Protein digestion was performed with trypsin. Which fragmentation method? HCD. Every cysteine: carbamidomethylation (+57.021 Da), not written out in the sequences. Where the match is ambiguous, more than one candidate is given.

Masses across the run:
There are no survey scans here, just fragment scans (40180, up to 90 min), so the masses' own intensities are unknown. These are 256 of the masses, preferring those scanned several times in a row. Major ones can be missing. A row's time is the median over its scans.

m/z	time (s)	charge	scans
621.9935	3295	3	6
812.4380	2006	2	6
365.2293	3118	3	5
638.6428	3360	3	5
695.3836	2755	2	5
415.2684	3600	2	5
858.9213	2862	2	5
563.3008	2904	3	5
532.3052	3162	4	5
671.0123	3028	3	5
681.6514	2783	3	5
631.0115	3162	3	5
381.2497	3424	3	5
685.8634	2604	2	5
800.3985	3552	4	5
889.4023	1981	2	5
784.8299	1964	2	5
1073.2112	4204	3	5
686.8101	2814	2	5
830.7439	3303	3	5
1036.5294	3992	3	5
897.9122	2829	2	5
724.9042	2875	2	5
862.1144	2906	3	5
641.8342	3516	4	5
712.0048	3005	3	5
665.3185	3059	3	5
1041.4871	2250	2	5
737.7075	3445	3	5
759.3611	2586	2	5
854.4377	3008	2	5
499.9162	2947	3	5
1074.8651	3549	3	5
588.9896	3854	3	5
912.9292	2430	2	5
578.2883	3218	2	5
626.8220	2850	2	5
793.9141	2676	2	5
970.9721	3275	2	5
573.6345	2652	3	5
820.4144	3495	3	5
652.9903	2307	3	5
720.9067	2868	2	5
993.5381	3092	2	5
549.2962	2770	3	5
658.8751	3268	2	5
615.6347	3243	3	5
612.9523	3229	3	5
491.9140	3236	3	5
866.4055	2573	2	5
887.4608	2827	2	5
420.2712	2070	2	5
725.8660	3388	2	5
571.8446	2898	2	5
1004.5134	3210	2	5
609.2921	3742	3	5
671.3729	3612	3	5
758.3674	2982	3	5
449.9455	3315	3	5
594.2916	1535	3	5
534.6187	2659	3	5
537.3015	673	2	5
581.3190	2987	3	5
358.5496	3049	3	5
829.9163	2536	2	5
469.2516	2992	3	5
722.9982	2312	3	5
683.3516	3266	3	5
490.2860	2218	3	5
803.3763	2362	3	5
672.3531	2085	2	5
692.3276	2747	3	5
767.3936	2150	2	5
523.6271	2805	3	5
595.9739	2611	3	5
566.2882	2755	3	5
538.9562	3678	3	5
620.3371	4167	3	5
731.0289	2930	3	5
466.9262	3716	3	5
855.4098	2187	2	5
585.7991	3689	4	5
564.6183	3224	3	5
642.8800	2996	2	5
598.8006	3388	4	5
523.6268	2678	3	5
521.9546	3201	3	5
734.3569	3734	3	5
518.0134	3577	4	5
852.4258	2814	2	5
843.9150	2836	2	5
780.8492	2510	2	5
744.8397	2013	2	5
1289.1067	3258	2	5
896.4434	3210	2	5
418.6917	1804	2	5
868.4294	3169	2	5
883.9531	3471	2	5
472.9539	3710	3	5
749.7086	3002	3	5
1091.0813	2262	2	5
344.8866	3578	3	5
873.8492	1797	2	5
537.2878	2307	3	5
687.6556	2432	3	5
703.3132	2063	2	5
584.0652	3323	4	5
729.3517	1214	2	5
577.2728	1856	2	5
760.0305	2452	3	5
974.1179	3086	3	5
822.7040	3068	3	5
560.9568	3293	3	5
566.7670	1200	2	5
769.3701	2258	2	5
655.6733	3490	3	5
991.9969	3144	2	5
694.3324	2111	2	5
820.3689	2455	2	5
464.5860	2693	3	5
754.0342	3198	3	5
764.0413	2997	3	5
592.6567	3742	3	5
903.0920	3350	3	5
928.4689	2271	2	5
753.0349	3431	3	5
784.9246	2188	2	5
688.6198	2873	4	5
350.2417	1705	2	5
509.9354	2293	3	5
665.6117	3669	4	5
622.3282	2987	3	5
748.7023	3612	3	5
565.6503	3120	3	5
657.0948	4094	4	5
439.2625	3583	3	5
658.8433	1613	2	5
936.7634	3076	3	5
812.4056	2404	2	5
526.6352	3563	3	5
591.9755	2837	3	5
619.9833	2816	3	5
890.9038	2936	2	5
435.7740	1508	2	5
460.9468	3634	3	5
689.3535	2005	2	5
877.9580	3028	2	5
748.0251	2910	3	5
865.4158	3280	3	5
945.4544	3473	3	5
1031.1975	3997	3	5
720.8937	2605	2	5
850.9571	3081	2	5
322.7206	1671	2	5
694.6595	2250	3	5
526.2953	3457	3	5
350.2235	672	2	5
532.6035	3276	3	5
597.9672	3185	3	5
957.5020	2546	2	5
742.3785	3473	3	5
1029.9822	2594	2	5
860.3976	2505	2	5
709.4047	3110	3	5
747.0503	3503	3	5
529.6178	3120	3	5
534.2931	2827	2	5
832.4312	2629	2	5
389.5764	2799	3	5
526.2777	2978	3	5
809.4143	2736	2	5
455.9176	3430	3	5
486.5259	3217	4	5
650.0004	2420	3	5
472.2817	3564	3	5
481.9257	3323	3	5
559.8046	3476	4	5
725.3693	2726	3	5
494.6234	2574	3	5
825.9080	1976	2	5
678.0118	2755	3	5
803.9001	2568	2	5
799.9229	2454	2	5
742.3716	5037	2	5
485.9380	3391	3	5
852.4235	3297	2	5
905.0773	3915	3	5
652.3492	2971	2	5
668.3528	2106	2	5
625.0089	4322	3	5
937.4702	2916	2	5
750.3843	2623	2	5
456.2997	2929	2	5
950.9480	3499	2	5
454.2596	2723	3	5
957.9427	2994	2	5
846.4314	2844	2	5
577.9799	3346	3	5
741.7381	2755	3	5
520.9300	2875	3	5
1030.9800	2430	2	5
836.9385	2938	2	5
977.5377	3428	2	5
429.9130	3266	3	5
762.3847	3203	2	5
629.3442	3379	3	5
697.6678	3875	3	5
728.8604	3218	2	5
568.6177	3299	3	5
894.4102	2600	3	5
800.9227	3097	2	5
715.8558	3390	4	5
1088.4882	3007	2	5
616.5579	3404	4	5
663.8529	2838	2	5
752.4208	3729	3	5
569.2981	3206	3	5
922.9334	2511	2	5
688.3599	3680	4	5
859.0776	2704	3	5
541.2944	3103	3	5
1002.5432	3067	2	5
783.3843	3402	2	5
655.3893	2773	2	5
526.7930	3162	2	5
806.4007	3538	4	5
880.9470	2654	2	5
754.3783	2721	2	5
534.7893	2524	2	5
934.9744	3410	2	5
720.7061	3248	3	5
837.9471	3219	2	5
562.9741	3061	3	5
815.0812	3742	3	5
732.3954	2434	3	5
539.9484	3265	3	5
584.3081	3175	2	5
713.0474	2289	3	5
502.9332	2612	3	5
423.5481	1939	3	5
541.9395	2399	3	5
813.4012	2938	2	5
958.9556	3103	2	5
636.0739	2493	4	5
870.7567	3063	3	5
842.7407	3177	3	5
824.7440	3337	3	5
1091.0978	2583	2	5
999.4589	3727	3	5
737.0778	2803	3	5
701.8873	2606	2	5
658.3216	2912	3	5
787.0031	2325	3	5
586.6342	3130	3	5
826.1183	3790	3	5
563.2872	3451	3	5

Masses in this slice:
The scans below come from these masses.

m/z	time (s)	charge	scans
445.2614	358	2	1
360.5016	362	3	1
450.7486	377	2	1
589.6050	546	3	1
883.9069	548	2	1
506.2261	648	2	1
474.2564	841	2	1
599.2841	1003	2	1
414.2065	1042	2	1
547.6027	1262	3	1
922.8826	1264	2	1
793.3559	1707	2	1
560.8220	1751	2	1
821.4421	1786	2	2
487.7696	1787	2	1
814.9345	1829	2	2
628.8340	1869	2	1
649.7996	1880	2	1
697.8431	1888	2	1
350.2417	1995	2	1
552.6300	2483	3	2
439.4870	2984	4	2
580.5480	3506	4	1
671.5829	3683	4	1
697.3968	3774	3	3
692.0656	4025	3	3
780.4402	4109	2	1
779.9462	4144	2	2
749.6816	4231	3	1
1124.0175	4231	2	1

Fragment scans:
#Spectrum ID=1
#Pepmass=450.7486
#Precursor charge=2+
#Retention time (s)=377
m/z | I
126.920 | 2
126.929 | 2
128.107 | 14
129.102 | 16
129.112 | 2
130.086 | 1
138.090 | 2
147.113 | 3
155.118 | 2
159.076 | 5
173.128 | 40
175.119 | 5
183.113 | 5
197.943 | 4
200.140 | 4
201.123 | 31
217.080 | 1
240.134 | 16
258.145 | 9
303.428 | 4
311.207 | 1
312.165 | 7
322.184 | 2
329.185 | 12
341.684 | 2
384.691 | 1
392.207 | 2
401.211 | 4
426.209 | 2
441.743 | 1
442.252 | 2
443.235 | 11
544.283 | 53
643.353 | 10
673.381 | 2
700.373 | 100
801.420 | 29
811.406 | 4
Ion assignments: immonium R = 129.112; internal TG = 159.076; a2 = 173.128; y1 = 175.119; b2-H2O = 183.113; b2 = 201.123; b3-H2O = 240.134; b3 = 258.145; y3-NH3 = 312.165; y7-H2O^2 = 341.684; y8-H2O^2 = 392.207; y8^2 = 401.211; y4-NH3 = 426.209; precursor-H2O^2 = 441.743; y4 = 443.235; y5 = 544.283; y6 = 643.353; y7 = 700.373; y8 = 801.420
Best match: VTGVTNPGR, probability 0.99

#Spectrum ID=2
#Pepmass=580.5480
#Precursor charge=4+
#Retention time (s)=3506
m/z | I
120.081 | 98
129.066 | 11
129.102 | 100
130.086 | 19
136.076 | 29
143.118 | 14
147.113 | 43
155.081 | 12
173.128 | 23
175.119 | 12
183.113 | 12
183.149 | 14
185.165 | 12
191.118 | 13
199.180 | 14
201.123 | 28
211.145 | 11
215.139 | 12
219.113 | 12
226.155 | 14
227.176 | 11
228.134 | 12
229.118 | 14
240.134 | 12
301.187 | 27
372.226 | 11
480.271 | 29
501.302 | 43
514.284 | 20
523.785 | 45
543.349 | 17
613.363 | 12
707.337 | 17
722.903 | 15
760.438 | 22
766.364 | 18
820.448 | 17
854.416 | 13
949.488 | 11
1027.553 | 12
Ion assignments: y1-H2O = 129.102; y1-NH3 = 130.086; y1 = 147.113; y4 = 501.302; y8^2 = 514.284; y14^2 = 766.364; y8 = 1027.553
Best match: SSGLLSQLGSTSGDPKWDPKEK with an M+2 precursor, probability 0.60 or anything else, probability 0.40

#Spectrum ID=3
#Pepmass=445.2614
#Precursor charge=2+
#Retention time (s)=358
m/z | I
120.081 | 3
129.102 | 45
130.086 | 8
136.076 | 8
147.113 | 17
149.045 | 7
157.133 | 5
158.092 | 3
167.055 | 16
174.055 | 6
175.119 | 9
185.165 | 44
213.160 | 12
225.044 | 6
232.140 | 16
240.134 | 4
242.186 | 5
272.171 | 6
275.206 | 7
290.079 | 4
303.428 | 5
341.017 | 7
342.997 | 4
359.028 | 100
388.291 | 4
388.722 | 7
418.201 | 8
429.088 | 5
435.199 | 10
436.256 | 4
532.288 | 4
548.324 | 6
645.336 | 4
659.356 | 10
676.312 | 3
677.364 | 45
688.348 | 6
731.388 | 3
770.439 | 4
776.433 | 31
Ion assignments: y1-H2O = 129.102; y1-NH3 = 130.086; y1 = 147.113; a2 = 185.165; b2 = 213.160; y2 = 275.206; y3 = 388.291; y6^2 = 388.722; precursor-H2O^2 = 436.256; y4 = 548.324; y5-H2O = 659.356; y5 = 677.364; y6 = 776.433
Best match: IVECLKK, probability 0.99

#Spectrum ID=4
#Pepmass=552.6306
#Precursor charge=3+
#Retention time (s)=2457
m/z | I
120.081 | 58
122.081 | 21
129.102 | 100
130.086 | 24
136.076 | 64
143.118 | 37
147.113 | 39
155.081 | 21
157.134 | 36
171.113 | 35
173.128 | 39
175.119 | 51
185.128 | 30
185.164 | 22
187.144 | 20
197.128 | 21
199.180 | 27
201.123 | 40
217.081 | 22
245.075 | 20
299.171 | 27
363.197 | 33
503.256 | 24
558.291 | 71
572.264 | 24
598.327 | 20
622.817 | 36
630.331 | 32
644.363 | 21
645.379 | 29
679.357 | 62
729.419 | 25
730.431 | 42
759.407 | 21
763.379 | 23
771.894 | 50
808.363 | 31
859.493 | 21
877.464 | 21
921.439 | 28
Ion assignments: a2 = 143.118; b2 = 171.113; y1 = 175.119; b3 = 299.171; y4 = 503.256; y9^2 = 558.291; y10^2 = 622.817; y11^2 = 679.357; y6 = 759.407; y13-NH3^2 = 763.379; y13^2 = 771.894
Best match: LGQLENEIQKAQER, probability 0.99

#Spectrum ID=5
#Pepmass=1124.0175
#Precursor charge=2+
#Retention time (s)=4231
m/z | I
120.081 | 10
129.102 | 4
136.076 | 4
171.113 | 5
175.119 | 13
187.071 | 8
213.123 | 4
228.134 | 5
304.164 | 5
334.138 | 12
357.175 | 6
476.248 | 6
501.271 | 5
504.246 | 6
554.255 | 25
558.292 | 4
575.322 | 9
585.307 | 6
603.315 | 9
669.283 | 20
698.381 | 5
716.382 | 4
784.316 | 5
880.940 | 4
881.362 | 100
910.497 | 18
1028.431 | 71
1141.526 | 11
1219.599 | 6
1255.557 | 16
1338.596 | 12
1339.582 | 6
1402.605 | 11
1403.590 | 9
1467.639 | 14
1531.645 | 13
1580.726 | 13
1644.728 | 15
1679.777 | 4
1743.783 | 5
Ion assignments: immonium F = 120.081; immonium Y = 136.076; b2 = 171.113; y1 = 175.119; internal GE = 187.071; b3 = 228.134; y2 = 304.164; internal GEF = 334.138; b4 = 357.175; a5 = 476.248; b5 = 504.246; y4 = 554.255; a6 = 575.322; b6-H2O = 585.307; b6 = 603.315; y5 = 669.283; b7-H2O = 698.381; y6 = 784.316; y7 = 881.362; y8 = 1028.431; y9 = 1141.526; b11 = 1219.599; y10 = 1255.557; y11-CH4SO = 1338.596; y11 = 1402.605; y12-CH4SO = 1467.639; y12 = 1531.645; y13-CH4SO = 1580.726; y13 = 1644.728; y14 = 1743.783
Best match: GLGEFVLEM[+15.9949]NIFPDDSYER, probability 0.99

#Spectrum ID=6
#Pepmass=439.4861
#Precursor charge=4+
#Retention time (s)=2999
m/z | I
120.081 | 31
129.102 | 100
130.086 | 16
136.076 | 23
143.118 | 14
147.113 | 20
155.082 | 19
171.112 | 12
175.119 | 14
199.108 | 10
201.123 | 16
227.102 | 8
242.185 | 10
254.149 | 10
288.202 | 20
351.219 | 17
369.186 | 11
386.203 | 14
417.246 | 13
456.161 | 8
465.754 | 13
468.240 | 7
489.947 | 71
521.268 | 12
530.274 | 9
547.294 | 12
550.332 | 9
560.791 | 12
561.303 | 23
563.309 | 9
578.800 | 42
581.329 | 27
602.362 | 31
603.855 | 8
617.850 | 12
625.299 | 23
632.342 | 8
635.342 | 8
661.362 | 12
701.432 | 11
Ion assignments: y1 = 175.119; y2 = 288.202; y6^2 = 351.219; y10^3 = 386.203; y3 = 417.246; y8^2 = 465.754; b4-H2O = 468.240; y9-H2O^2 = 521.268; y9^2 = 530.274; y10^2 = 578.800; b5-H2O = 581.329; y5 = 602.362; y11^2 = 635.342; y6 = 701.432
Best match: EDLKLPENDVGKEIR, probability 0.99

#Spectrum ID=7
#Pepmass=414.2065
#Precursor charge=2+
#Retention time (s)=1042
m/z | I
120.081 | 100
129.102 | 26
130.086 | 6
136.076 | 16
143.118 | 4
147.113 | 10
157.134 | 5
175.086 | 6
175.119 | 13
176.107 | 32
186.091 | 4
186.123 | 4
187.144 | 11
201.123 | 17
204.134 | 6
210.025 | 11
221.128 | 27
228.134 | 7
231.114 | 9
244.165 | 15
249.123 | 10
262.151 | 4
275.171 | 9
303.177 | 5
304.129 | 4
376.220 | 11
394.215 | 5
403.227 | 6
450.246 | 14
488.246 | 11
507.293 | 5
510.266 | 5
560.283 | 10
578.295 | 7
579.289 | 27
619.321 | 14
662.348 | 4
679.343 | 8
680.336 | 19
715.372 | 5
Ion assignments: immonium F = 120.081; y1 = 175.119; a2 = 221.128; b2-H2O = 231.114; b2 = 249.123; y3 = 303.177; y4 = 450.246; y5 = 579.289; y6 = 680.336
Best match: FTEFAGR, probability 0.90

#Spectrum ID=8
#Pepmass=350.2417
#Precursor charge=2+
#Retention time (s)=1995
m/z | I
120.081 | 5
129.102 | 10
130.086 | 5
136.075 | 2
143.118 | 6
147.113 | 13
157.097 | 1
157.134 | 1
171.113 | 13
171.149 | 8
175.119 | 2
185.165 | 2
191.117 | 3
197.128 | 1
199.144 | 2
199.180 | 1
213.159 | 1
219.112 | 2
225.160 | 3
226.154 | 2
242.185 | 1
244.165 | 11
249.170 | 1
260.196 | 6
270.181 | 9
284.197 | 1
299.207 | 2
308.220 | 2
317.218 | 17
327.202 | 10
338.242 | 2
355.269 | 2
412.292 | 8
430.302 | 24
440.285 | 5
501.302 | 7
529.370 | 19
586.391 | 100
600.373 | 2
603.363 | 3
Ion assignments: y1-H2O = 129.102; y1-NH3 = 130.086; a2 = 143.118; y1 = 147.113; internal GV = 157.097; b2 = 171.113; internal VL-CO = 185.165; internal VL = 213.159; a3 = 242.185; y2 = 260.196; b3 = 270.181; internal LGL = 284.197; y3-H2O = 299.207; y3 = 317.218; internal GVLG = 327.202; y4-H2O = 412.292; y4 = 430.302; b5 = 440.285; y5 = 529.370; y6 = 586.391
Best match: LGVLGLK, probability 0.90

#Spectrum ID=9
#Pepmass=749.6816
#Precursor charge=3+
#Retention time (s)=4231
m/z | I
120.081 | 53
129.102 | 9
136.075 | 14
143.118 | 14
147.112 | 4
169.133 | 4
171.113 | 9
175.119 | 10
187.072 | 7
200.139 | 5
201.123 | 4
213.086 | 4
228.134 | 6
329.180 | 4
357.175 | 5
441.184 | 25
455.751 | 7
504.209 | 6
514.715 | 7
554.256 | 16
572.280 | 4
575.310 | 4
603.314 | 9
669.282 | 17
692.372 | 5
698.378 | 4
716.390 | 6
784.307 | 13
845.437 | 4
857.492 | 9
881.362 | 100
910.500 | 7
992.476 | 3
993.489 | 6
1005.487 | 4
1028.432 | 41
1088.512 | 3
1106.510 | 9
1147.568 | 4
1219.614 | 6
Same neutral mass as scan 5, at another charge and at about the same time. The peaks in common include that scan's b6, b11, y1, y4, y5, y6, y7 and y8.
Ion assignments: immonium F = 120.081; immonium Y = 136.075; a2 = 143.118; b2 = 171.113; y1 = 175.119; internal GE = 187.072; a3 = 200.139; internal PD = 213.086; b3 = 228.134; a4 = 329.180; b4 = 357.175; y7^2 = 441.184; internal LEM[+15.9949]N = 504.209; y8^2 = 514.715; y4 = 554.256; b6 = 603.314; y5 = 669.282; b7-H2O = 698.378; b7 = 716.390; y6 = 784.307; b8 = 845.437; y7 = 881.362; b9 = 992.476; y8 = 1028.432; b10-H2O = 1088.512; b10 = 1106.510; b11 = 1219.614
Best match: GLGEFVLEM[+15.9949]NIFPDDSYER, probability 0.99

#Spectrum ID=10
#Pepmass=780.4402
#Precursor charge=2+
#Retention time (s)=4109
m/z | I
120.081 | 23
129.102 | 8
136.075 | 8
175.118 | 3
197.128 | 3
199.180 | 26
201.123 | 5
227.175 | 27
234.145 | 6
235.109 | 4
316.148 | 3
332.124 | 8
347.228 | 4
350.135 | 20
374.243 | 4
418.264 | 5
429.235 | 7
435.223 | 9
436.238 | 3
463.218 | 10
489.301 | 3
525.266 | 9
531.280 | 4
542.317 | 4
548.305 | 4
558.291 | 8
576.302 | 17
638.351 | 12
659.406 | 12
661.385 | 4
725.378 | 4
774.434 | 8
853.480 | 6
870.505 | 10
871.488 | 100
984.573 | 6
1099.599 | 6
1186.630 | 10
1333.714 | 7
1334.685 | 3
Ion assignments: immonium F = 120.081; y1-H2O = 129.102; a2 = 199.180; internal IS = 201.123; b2 = 227.175; y2 = 234.145; internal FS = 235.109; internal SDI = 316.148; internal FSD-H2O = 332.124; y3 = 347.228; internal FSD = 350.135; b3 = 374.243; y4 = 418.264; internal LFSD = 463.218; y5 = 489.301; internal PN[+0.9840]GLAA = 525.266; a5 = 548.305; b5-H2O = 558.291; b5 = 576.302; y7 = 659.406; y8 = 774.434; y9-H2O = 853.480; y9 = 871.488; y10 = 984.573; y11 = 1099.599; y12 = 1186.630
Best match: LLFSDIPN[+0.9840]GLAAISK, probability 0.99

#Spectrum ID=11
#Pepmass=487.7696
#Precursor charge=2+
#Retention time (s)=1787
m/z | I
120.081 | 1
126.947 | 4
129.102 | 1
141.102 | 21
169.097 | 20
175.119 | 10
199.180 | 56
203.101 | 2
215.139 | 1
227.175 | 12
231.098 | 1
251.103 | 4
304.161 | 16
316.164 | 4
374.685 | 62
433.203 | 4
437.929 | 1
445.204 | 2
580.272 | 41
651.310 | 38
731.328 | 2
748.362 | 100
Ion assignments: immonium F = 120.081; internal PA-CO = 141.102; internal PA = 169.097; y1 = 175.119; a2 = 199.180; b2 = 227.175; y2 = 304.161; internal PAF = 316.164; y6^2 = 374.685; y3 = 433.203; internal PAFE = 445.204; y4 = 580.272; y5 = 651.310; y6-NH3 = 731.328; y6 = 748.362
Best match: IIPAFEER, probability 0.99

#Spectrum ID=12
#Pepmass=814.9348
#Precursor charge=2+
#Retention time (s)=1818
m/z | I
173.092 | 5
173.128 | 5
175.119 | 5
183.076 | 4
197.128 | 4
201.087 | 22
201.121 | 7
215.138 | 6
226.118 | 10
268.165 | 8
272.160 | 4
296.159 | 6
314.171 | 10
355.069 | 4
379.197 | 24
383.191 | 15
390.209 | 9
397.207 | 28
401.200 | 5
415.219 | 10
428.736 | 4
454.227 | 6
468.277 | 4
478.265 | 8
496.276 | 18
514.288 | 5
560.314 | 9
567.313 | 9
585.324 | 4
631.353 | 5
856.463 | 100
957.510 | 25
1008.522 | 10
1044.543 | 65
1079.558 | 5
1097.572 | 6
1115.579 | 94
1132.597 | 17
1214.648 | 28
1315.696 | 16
Ion assignments: a2 = 173.092; internal TV-CO = 173.128; y1 = 175.119; b2-H2O = 183.076; internal LT-H2O = 197.128; b2 = 201.087; internal TV = 201.121; internal LT = 215.138; internal PQ = 226.118; internal TVA = 272.160; b3-H2O = 296.159; b3 = 314.171; y3 = 390.209; b4-H2O = 397.207; b4 = 415.219; y8^2 = 428.736; b5-H2O = 496.276; b5 = 514.288; y5 = 560.314; b6-H2O = 567.313; b6 = 585.324; y6 = 631.353; y8 = 856.463; y9 = 957.510; y10 = 1044.543; y11-H2O = 1097.572; y11 = 1115.579; y12 = 1214.648; y13 = 1315.696
Best match: EALTVASTPQAGLSQR, probability 0.99

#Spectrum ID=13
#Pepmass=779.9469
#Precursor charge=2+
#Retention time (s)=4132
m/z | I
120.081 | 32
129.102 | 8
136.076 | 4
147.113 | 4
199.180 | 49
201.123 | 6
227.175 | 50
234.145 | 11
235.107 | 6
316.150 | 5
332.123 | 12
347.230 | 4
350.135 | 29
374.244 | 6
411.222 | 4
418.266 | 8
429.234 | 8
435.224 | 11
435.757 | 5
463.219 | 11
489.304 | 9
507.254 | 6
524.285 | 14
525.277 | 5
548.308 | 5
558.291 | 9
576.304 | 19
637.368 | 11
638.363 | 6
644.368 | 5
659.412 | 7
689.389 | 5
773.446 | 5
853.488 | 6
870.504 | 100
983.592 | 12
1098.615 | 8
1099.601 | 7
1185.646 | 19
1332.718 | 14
Compared with scan 10, the neutral mass is about 0.99 Da lighter. Shared peaks include that scan's b2, b3, b5, y2, y3, y4, y5 and y7. Shifted by that mass: scan 10's y8 to 773.446, y9 to 870.504, y10 to 983.592, y11 to 1098.615, y12 to 1185.646.
Ion assignments: immonium F = 120.081; y1-H2O = 129.102; y1 = 147.113; a2 = 199.180; internal IS = 201.123; b2 = 227.175; y2 = 234.145; internal FS = 235.107; internal SDI = 316.150; internal FSD-H2O = 332.123; y3 = 347.230; internal FSD = 350.135; b3 = 374.244; y4 = 418.266; y9^2 = 435.757; internal LFSD = 463.219; y5 = 489.304; internal PNGLAA = 524.285; a5 = 548.308; b5-H2O = 558.291; b5 = 576.304; y7 = 659.412; b6 = 689.389; y8 = 773.446; y9-NH3 = 853.488; y9 = 870.504; y10 = 983.592; y11 = 1098.615; y12 = 1185.646; y13 = 1332.718
Best match: LLFSDIPNGLAAISK, probability 0.99

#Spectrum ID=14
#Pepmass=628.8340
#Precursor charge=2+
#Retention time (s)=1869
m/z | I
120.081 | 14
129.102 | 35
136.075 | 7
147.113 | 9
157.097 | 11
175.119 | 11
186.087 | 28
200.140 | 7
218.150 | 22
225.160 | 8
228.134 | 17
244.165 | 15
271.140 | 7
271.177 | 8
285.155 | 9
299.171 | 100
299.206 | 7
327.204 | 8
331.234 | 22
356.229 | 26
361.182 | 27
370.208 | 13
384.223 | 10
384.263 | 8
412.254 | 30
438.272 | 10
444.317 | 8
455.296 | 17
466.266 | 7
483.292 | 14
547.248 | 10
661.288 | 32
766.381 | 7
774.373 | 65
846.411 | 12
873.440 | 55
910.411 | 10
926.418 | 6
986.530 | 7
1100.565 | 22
Ion assignments: a2 = 129.102; b2 = 157.097; y1 = 175.119; internal NA = 186.087; internal IN-CO = 200.140; internal IN = 228.134; b4 = 271.140; internal INA = 299.171; internal VIN = 327.204; a5 = 356.229; y3 = 361.182; b5 = 384.223; a6 = 455.296; b6 = 483.292; y5 = 547.248; y6 = 661.288; y7 = 774.373; y8 = 873.440; y9 = 986.530; y11 = 1100.565
Best match: GVGGLVINADGER, probability 0.99

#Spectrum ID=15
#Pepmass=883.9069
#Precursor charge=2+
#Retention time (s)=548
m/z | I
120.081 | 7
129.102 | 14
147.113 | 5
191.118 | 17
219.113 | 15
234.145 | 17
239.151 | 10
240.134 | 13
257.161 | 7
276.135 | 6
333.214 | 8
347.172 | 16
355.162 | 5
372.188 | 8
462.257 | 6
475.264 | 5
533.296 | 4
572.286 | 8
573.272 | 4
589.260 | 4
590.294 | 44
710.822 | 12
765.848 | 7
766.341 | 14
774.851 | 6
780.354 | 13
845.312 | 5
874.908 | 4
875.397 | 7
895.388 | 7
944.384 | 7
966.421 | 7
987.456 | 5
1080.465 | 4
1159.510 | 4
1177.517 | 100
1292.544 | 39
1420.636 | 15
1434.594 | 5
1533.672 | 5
Ion assignments: immonium F = 120.081; y1-H2O = 129.102; y1 = 147.113; a2 = 191.118; b2 = 219.113; y2 = 234.145; internal QK = 257.161; internal FQ = 276.135; y3 = 333.214; b3 = 347.172; internal QKD = 372.188; y4 = 462.257; b4 = 475.264; y5 = 533.296; b5-H2O = 572.286; b5-NH3 = 573.272; y11^2 = 589.260; b5 = 590.294; y13^2 = 710.822; y14-H2O^2 = 765.848; y14-NH3^2 = 766.341; y14^2 = 774.851; y7 = 780.354; precursor-H2O^2 = 874.908; precursor-NH3^2 = 875.397; y8 = 895.388; y9 = 966.421; b9 = 987.456; y10 = 1080.465; y11-H2O = 1159.510; y11 = 1177.517; y12 = 1292.544; y13 = 1420.636; b13 = 1434.594; b14 = 1533.672
Best match: AFQKDPNADCSAEVSK, probability 0.99

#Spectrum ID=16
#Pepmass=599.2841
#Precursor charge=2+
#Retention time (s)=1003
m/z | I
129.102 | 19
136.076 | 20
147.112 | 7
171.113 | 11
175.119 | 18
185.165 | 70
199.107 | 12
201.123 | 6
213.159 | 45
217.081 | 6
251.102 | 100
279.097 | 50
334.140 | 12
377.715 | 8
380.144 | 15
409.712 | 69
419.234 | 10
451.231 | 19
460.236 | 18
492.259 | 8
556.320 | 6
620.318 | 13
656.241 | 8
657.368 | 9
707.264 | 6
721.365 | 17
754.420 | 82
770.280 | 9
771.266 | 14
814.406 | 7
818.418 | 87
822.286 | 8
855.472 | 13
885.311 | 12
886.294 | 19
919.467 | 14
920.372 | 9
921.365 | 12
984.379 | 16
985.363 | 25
Ion assignments: immonium Y = 136.076; internal AV = 171.113; y1 = 175.119; internal TP = 199.107; a2 = 251.102; b2 = 279.097; y7-CH4SO^2 = 377.715; b3 = 380.144; y7^2 = 409.712; y8-H2O^2 = 451.231; y8^2 = 460.236; y4 = 492.259; y5-CH4SO = 556.320; y5 = 620.318; y6-CH4SO = 657.368; y6 = 721.365; y7-CH4SO = 754.420; y7 = 818.418; y8-CH4SO = 855.472; y8 = 919.467
Best match: DYTPTQM[+15.9949]AVR, probability 0.99

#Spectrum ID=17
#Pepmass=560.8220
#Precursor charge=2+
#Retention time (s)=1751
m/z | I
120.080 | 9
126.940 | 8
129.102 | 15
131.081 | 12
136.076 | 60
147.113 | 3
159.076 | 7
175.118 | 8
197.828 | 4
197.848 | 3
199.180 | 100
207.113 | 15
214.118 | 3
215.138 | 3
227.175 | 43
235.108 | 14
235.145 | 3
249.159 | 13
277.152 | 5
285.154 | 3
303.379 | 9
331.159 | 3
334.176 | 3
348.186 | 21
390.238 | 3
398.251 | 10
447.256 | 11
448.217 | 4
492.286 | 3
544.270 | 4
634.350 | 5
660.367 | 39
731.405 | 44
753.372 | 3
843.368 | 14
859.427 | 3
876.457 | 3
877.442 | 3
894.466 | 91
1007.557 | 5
Ion assignments: y1-H2O = 129.102; immonium Y = 136.076; y1 = 147.113; a2 = 199.180; internal YA-CO = 207.113; internal VN = 214.118; b2 = 227.175; internal YA = 235.108; internal LY-CO = 249.159; internal LY = 277.152; internal AVN = 285.154; y3-NH3 = 331.159; internal YAV = 334.176; y3 = 348.186; b3 = 390.238; y4 = 447.256; internal YAVN = 448.217; y5-NH3 = 544.270; y6 = 660.367; y7 = 731.405; y8-H2O = 876.457; y8-NH3 = 877.442; y8 = 894.466; y9 = 1007.557
Best match: LLYAVNVNSK, probability 0.99

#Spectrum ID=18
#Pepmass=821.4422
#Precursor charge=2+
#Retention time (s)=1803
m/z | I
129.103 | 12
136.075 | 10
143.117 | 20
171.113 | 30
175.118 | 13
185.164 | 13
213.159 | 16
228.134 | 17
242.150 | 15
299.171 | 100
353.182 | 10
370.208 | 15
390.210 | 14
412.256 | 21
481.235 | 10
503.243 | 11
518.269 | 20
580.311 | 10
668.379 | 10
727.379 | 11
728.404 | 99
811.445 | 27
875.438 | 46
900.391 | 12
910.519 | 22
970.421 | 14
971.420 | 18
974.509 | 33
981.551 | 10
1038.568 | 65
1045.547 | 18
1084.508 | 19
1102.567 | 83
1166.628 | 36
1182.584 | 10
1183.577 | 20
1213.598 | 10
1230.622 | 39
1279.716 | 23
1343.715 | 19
Ion assignments: a2 = 143.117; b2 = 171.113; y1 = 175.118; internal VQ = 228.134; internal QL = 242.150; b3 = 299.171; internal QLQ = 370.208; y3 = 390.210; b4 = 412.256; y4 = 518.269; b6-NH3 = 580.311; b7 = 668.379; y13-H2O^2 = 727.379; y6 = 728.404; y7-CH4SO = 811.445; y7 = 875.438; y8 = 974.509; y9-CH4SO = 981.551; y10-CH4SO = 1038.568; y9 = 1045.547; y10 = 1102.567; y11-CH4SO = 1166.628; y11-NH3 = 1213.598; y11 = 1230.622; y12-CH4SO = 1279.716; y12 = 1343.715
Best match: AVQLQGAVM[+15.9949]PIQQSR, probability 0.99

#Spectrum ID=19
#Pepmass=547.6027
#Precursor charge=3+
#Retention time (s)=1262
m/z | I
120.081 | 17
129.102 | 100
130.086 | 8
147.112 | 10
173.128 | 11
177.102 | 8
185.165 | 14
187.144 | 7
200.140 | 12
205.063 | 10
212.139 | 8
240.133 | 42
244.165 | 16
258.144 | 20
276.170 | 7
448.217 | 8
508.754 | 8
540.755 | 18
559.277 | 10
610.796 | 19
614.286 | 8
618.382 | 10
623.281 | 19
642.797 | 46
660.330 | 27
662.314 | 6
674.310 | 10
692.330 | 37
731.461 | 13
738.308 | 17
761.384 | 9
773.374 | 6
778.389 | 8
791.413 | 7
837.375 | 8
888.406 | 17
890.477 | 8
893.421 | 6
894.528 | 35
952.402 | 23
Ion assignments: immonium F = 120.081; y1-H2O = 129.102; y1-NH3 = 130.086; y1 = 147.112; b3-H2O = 240.133; b3 = 258.144; internal FK = 276.170; internal GFKD = 448.217; y9-CH4SO^2 = 508.754; y9^2 = 540.755; y11-CH4SO^2 = 610.796; y10^2 = 614.286; y5 = 623.281; y11^2 = 642.797; y12-CH4SO^2 = 660.330; y6-CH4SO = 674.310; y12^2 = 692.330; y6 = 738.308; y7-CH4SO = 773.374; y7 = 837.375; y8-CH4SO = 888.406; y8 = 952.402
Best match: GSIVGFKDVDSQNM[+15.9949]K, probability 0.99

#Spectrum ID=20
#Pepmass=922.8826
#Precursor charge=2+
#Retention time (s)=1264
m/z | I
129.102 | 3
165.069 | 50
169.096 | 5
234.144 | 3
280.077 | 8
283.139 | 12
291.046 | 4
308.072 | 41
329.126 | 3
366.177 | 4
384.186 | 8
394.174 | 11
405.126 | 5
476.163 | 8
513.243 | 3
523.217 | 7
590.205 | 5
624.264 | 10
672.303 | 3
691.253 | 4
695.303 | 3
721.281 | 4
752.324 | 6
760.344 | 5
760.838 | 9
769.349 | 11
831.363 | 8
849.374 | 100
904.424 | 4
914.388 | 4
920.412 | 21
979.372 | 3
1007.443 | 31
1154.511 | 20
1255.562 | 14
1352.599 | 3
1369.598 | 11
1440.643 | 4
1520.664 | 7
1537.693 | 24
Ion assignments: y1-H2O = 129.102; internal PA = 169.096; y2 = 234.144; a2 = 280.077; internal PAN = 283.139; b2 = 308.072; internal CPA = 329.126; internal PANT = 384.186; y3 = 394.174; b3 = 405.126; b4 = 476.163; y4 = 523.217; b5 = 590.205; y5 = 624.264; b6 = 691.253; y6 = 695.303; y7 = 752.324; y15-H2O^2 = 760.344; y15-NH3^2 = 760.838; y15^2 = 769.349; y8-H2O = 831.363; y8 = 849.374; y9 = 920.412; y10 = 1007.443; y11 = 1154.511; y12 = 1255.562; y13 = 1369.598; y14 = 1440.643; y15-NH3 = 1520.664; y15 = 1537.693
Best match: M[+15.9949]CPANTFSAPGATECSK, probability 0.99

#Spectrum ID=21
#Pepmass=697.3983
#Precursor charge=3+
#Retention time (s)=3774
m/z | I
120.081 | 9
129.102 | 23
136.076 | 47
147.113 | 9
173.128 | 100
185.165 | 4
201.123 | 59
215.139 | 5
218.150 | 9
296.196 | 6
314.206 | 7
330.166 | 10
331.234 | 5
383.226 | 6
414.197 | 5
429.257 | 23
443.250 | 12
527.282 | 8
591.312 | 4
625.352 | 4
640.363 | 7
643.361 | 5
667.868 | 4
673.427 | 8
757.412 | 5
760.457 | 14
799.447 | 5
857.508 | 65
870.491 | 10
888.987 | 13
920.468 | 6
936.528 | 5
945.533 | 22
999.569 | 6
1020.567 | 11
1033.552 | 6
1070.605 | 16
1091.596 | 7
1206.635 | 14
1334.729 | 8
Ion assignments: no ion series assigned
Best match: unidentified

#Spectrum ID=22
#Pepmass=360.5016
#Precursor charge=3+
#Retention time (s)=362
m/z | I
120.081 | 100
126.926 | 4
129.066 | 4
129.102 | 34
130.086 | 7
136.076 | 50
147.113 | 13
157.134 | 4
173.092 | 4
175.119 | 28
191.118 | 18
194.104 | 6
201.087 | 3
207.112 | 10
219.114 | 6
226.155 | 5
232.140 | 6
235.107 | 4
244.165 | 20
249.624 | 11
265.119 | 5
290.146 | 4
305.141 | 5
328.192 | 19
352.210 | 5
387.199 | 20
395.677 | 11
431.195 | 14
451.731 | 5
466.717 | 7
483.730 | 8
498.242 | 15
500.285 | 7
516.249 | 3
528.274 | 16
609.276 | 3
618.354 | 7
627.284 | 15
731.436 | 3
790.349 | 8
Ion assignments: immonium F = 120.081; immonium Y = 136.076; y1 = 175.119; a2 = 191.118; internal AY-CO = 207.112; b2 = 219.114; y2 = 232.140; internal AY = 235.107; y4^2 = 249.624; b3 = 290.146; y5-H2O^2 = 305.141; y6^2 = 395.677; y7^2 = 431.195; y8^2 = 466.717; y4 = 498.242; y5-H2O = 609.276; y5 = 627.284; y6 = 790.349
Best match: FAAYEHEGR, probability 0.99

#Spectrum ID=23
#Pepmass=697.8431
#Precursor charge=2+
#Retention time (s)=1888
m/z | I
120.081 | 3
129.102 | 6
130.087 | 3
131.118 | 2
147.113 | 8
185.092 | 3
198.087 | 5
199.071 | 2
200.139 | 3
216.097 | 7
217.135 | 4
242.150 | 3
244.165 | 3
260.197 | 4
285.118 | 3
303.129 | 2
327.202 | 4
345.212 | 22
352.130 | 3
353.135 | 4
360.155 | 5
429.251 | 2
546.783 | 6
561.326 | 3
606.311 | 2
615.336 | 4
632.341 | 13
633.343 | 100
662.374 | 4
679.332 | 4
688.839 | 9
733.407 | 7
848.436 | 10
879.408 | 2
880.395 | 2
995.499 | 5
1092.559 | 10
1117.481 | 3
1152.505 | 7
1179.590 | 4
Ion assignments: immonium F = 120.081; y1-H2O = 129.102; y1-NH3 = 130.087; y1 = 147.113; b2-H2O = 198.087; b2-NH3 = 199.071; b2 = 216.097; y2 = 260.197; b3-H2O = 285.118; b3 = 303.129; internal PFD = 360.155; y10^2 = 546.783; y5 = 561.326; y6 = 662.374; precursor-H2O^2 = 688.839; y7 = 733.407; y8 = 848.436; y9 = 995.499; y10 = 1092.559; b11-H2O = 1117.481; y11 = 1179.590
Best match: QSSPFDATTAEIK, probability 0.99

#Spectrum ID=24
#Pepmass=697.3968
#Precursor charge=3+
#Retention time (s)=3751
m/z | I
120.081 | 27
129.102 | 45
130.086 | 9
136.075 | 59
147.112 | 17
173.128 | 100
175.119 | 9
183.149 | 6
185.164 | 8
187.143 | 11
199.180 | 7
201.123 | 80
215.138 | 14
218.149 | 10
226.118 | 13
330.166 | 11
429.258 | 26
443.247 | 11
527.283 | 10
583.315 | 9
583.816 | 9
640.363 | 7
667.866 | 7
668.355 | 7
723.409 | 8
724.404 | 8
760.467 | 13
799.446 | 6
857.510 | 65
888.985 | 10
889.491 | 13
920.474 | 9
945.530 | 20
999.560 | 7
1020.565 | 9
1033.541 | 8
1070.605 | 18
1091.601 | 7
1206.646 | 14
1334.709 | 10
Ion assignments: no ion series assigned
Best match: unknown

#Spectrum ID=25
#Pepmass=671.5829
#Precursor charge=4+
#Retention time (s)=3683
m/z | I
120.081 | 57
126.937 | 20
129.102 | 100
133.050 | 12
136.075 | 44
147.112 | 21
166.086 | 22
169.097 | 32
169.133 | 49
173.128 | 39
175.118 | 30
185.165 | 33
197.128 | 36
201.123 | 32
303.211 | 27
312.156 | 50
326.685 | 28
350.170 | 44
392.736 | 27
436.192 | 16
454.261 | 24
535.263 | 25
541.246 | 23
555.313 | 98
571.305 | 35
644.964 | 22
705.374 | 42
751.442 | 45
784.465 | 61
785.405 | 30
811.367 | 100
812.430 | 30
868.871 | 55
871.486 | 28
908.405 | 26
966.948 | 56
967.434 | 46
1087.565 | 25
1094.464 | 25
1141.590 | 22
Ion assignments: b3-H2O^2 = 169.097; y1 = 175.118; y2 = 303.211; internal PVD = 312.156; b6^2 = 326.685; y14^3 = 541.246; b5 = 555.313; y17^3 = 644.964; b7 = 751.442; y14^2 = 811.367; y15^2 = 868.871; y7 = 908.405; y17^2 = 966.948; y9 = 1094.464
Best match: KEPTVPVPVDPSETLADAVCCDKR, probability 0.90

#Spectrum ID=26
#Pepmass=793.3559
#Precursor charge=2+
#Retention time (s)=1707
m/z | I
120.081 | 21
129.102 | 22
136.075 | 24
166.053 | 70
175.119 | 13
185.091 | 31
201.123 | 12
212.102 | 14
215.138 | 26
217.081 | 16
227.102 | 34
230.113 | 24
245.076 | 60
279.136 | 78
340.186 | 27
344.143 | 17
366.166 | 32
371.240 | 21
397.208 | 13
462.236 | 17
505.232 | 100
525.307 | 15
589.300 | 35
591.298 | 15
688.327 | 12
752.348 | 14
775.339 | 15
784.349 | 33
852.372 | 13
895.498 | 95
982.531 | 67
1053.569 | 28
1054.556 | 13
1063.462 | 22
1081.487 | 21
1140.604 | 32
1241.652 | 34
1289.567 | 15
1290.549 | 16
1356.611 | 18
Ion assignments: immonium F = 120.081; y1 = 166.053; b2-H2O = 212.102; y2-CH4SO = 215.138; b2 = 230.113; y2 = 279.136; internal PEI = 340.186; b7-NH3^2 = 366.166; internal KEGF = 462.236; y4 = 505.232; precursor-H2O^2 = 784.349; b10-H2O = 1063.462; b10 = 1081.487; b12-H2O = 1289.567; b12-NH3 = 1290.549
Best match: QTSSSEKEGFPEIM[+15.9949], probability 0.80 or anything else, probability 0.20

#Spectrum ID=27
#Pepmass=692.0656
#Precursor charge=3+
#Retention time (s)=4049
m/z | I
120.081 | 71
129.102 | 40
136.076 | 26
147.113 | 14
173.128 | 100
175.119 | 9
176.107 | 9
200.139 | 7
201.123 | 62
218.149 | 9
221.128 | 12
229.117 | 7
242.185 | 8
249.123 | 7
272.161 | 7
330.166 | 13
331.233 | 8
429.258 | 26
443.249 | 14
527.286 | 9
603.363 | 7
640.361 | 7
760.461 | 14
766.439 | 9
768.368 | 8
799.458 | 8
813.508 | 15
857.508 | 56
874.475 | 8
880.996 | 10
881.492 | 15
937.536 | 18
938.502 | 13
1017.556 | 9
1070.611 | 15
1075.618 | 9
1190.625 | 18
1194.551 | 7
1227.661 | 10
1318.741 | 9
Ion assignments: immonium F = 120.081; y1-H2O = 129.102; y1 = 147.113; a2 = 173.128; y2-H2O = 200.139; b2 = 201.123; y2 = 218.149; internal IK = 242.185; internal SLE = 330.166; y3 = 331.233; y8^2 = 429.258; internal ISLE = 443.249; internal PSTQL = 527.286; y7 = 760.461; y8 = 857.508; y16^2 = 880.996; y16^2+i = 881.492; y17^2 = 937.536; b10 = 1070.611; y10 = 1075.618; y11 = 1190.625; y12 = 1318.741
Best match: TVISLEIKDAFPSTQLIAK, probability 0.99

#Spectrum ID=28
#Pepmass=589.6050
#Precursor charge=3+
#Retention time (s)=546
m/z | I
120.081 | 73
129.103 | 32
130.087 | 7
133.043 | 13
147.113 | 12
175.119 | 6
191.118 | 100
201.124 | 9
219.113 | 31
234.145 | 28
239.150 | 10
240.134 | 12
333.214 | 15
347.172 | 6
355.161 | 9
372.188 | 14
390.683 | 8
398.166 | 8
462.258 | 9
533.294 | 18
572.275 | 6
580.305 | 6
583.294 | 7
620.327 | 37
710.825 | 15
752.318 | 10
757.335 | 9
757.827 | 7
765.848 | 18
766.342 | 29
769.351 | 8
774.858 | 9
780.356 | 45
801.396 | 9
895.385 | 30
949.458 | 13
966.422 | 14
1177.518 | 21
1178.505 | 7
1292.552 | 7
Same neutral mass as scan 15, in a different charge state and at about the same time. Recurring here: that scan's y5, y7, y8, y9, y11, y12, y13^2 and y14^2.
Ion assignments: immonium F = 120.081; y1-H2O = 129.103; y1-NH3 = 130.087; immonium C(cam) = 133.043; y1 = 147.113; a2 = 191.118; b2 = 219.113; y2 = 234.145; y3 = 333.214; b3 = 347.172; internal QKD = 372.188; y7^2 = 390.683; internal DPNA = 398.166; y4 = 462.258; y5 = 533.294; y6 = 620.327; y13^2 = 710.825; y14-H2O^2 = 765.848; y14-NH3^2 = 766.342; y14^2 = 774.858; y7 = 780.356; b7 = 801.396; y8 = 895.385; y9 = 966.422; y11 = 1177.518; y12 = 1292.552
Best match: AFQKDPNADCSAEVSK, probability 0.99

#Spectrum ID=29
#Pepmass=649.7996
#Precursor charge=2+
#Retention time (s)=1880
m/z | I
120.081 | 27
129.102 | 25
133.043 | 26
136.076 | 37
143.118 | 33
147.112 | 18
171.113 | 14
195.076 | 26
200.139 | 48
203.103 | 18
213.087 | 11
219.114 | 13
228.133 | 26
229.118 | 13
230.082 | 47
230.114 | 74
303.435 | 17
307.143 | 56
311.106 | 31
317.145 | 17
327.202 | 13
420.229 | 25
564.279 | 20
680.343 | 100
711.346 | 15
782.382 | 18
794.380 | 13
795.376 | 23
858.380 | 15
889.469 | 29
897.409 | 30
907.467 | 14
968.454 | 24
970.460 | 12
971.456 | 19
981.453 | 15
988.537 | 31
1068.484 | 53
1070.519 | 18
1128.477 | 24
Ion assignments: immonium F = 120.081; y1-H2O = 129.102; immonium C(cam) = 133.043; a2 = 143.118; y1 = 147.112; b2 = 171.113; y2 = 307.143; y3 = 420.229; y5 = 564.279; y6 = 711.346; y7 = 782.382; y8 = 897.409; y9 = 968.454; y10 = 1128.477
Best match: AVCADAFSGLCK, probability 0.99
Likely also present: TQSWDPYLCK (2+, m/z 649.30): b2 = 230.114; b3 = 317.145; y5 = 680.343; y7 = 981.453; y8 = 1068.484

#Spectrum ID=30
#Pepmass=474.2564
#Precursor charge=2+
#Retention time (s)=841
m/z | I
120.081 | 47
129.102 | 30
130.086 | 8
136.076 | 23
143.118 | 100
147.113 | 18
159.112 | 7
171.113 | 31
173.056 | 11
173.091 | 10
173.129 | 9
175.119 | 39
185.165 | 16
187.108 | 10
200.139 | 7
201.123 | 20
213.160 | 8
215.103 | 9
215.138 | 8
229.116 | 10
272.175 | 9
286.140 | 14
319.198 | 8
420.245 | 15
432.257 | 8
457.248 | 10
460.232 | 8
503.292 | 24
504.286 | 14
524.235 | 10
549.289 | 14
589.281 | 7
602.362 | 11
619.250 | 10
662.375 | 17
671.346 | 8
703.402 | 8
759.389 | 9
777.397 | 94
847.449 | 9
Ion assignments: y1-H2O = 129.102; y1-NH3 = 130.086; a2 = 143.118; y1 = 147.113; b2 = 171.113; internal TA = 173.091; internal VD-CO = 187.108; y2-H2O = 200.139; y2-NH3 = 201.123; internal VD = 215.103; b3 = 286.140; y3 = 319.198; y4 = 420.245; y5 = 549.289; y6 = 662.375; y7-H2O = 759.389; y7 = 777.397
Best match: AVDLETTAK, probability 0.99

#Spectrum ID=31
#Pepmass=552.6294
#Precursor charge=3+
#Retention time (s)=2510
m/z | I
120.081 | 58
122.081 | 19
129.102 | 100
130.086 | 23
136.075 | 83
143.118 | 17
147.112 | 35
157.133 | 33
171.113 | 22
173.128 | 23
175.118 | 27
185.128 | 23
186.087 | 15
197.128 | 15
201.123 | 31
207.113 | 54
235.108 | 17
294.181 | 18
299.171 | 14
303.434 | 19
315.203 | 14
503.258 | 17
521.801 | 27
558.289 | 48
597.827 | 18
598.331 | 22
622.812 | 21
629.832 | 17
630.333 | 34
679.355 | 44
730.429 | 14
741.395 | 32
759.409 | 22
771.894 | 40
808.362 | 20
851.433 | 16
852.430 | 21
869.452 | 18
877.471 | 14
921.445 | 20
The same precursor as scan 4. Recurring here: that scan's b3, y1, y4, y6, y9^2, y10^2, y11^2 and y13^2.
Ion assignments: a2 = 143.118; b2 = 171.113; y1 = 175.118; b3 = 299.171; y4 = 503.258; y9^2 = 558.289; y10^2 = 622.812; y11^2 = 679.355; y6 = 759.409; y13^2 = 771.894
Best match: LGQLENEIQKAQER, probability 0.99

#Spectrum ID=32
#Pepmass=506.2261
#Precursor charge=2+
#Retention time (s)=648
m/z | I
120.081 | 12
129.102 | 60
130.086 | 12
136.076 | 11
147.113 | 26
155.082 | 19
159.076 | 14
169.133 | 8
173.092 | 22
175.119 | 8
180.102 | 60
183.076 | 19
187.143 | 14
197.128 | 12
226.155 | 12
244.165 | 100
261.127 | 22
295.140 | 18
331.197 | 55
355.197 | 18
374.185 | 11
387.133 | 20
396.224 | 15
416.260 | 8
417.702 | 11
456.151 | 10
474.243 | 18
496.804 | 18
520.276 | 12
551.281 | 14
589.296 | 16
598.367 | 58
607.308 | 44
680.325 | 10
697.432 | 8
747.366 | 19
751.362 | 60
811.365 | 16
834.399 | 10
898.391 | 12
Ion assignments: immonium F = 120.081; y1-H2O = 129.102; y1-NH3 = 130.086; y1 = 147.113; a2 = 173.092; b2-H2O = 183.076; y2-H2O = 226.155; y2 = 244.165; y3-H2O = 355.197; b4-H2O = 387.133; y4 = 520.276; y5-H2O = 589.296; y5 = 607.308; y7-CH4SO = 747.366; y7 = 811.365
Best match: EAGM[+15.9949]SFEPK, probability 0.99

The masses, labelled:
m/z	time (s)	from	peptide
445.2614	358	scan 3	IVECLKK
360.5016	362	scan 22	FAAYEHEGR
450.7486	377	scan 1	VTGVTNPGR
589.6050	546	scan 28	AFQKDPNADCSAEVSK
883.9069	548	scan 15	AFQKDPNADCSAEVSK
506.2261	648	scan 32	EAGM[+15.9949]SFEPK
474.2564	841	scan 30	AVDLETTAK
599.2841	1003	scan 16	DYTPTQM[+15.9949]AVR
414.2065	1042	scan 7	FTEFAGR
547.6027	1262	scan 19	GSIVGFKDVDSQNM[+15.9949]K
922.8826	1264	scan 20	M[+15.9949]CPANTFSAPGATECSK
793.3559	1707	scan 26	QTSSSEKEGFPEIM[+15.9949] (uncertain)
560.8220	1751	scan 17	LLYAVNVNSK
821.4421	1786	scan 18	AVQLQGAVM[+15.9949]PIQQSR
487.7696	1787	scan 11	IIPAFEER
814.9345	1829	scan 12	EALTVASTPQAGLSQR
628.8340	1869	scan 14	GVGGLVINADGER
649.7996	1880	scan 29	AVCADAFSGLCK
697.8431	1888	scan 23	QSSPFDATTAEIK
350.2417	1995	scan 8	LGVLGLK
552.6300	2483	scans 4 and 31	LGQLENEIQKAQER
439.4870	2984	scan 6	EDLKLPENDVGKEIR
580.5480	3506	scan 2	SSGLLSQLGSTSGDPKWDPKEK with an M+2 precursor (uncertain)
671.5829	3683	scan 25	KEPTVPVPVDPSETLADAVCCDKR
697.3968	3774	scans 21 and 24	unknown
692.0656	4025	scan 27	TVISLEIKDAFPSTQLIAK
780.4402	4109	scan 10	LLFSDIPN[+0.9840]GLAAISK
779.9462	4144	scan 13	LLFSDIPNGLAAISK
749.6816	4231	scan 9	GLGEFVLEM[+15.9949]NIFPDDSYER
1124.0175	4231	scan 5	GLGEFVLEM[+15.9949]NIFPDDSYER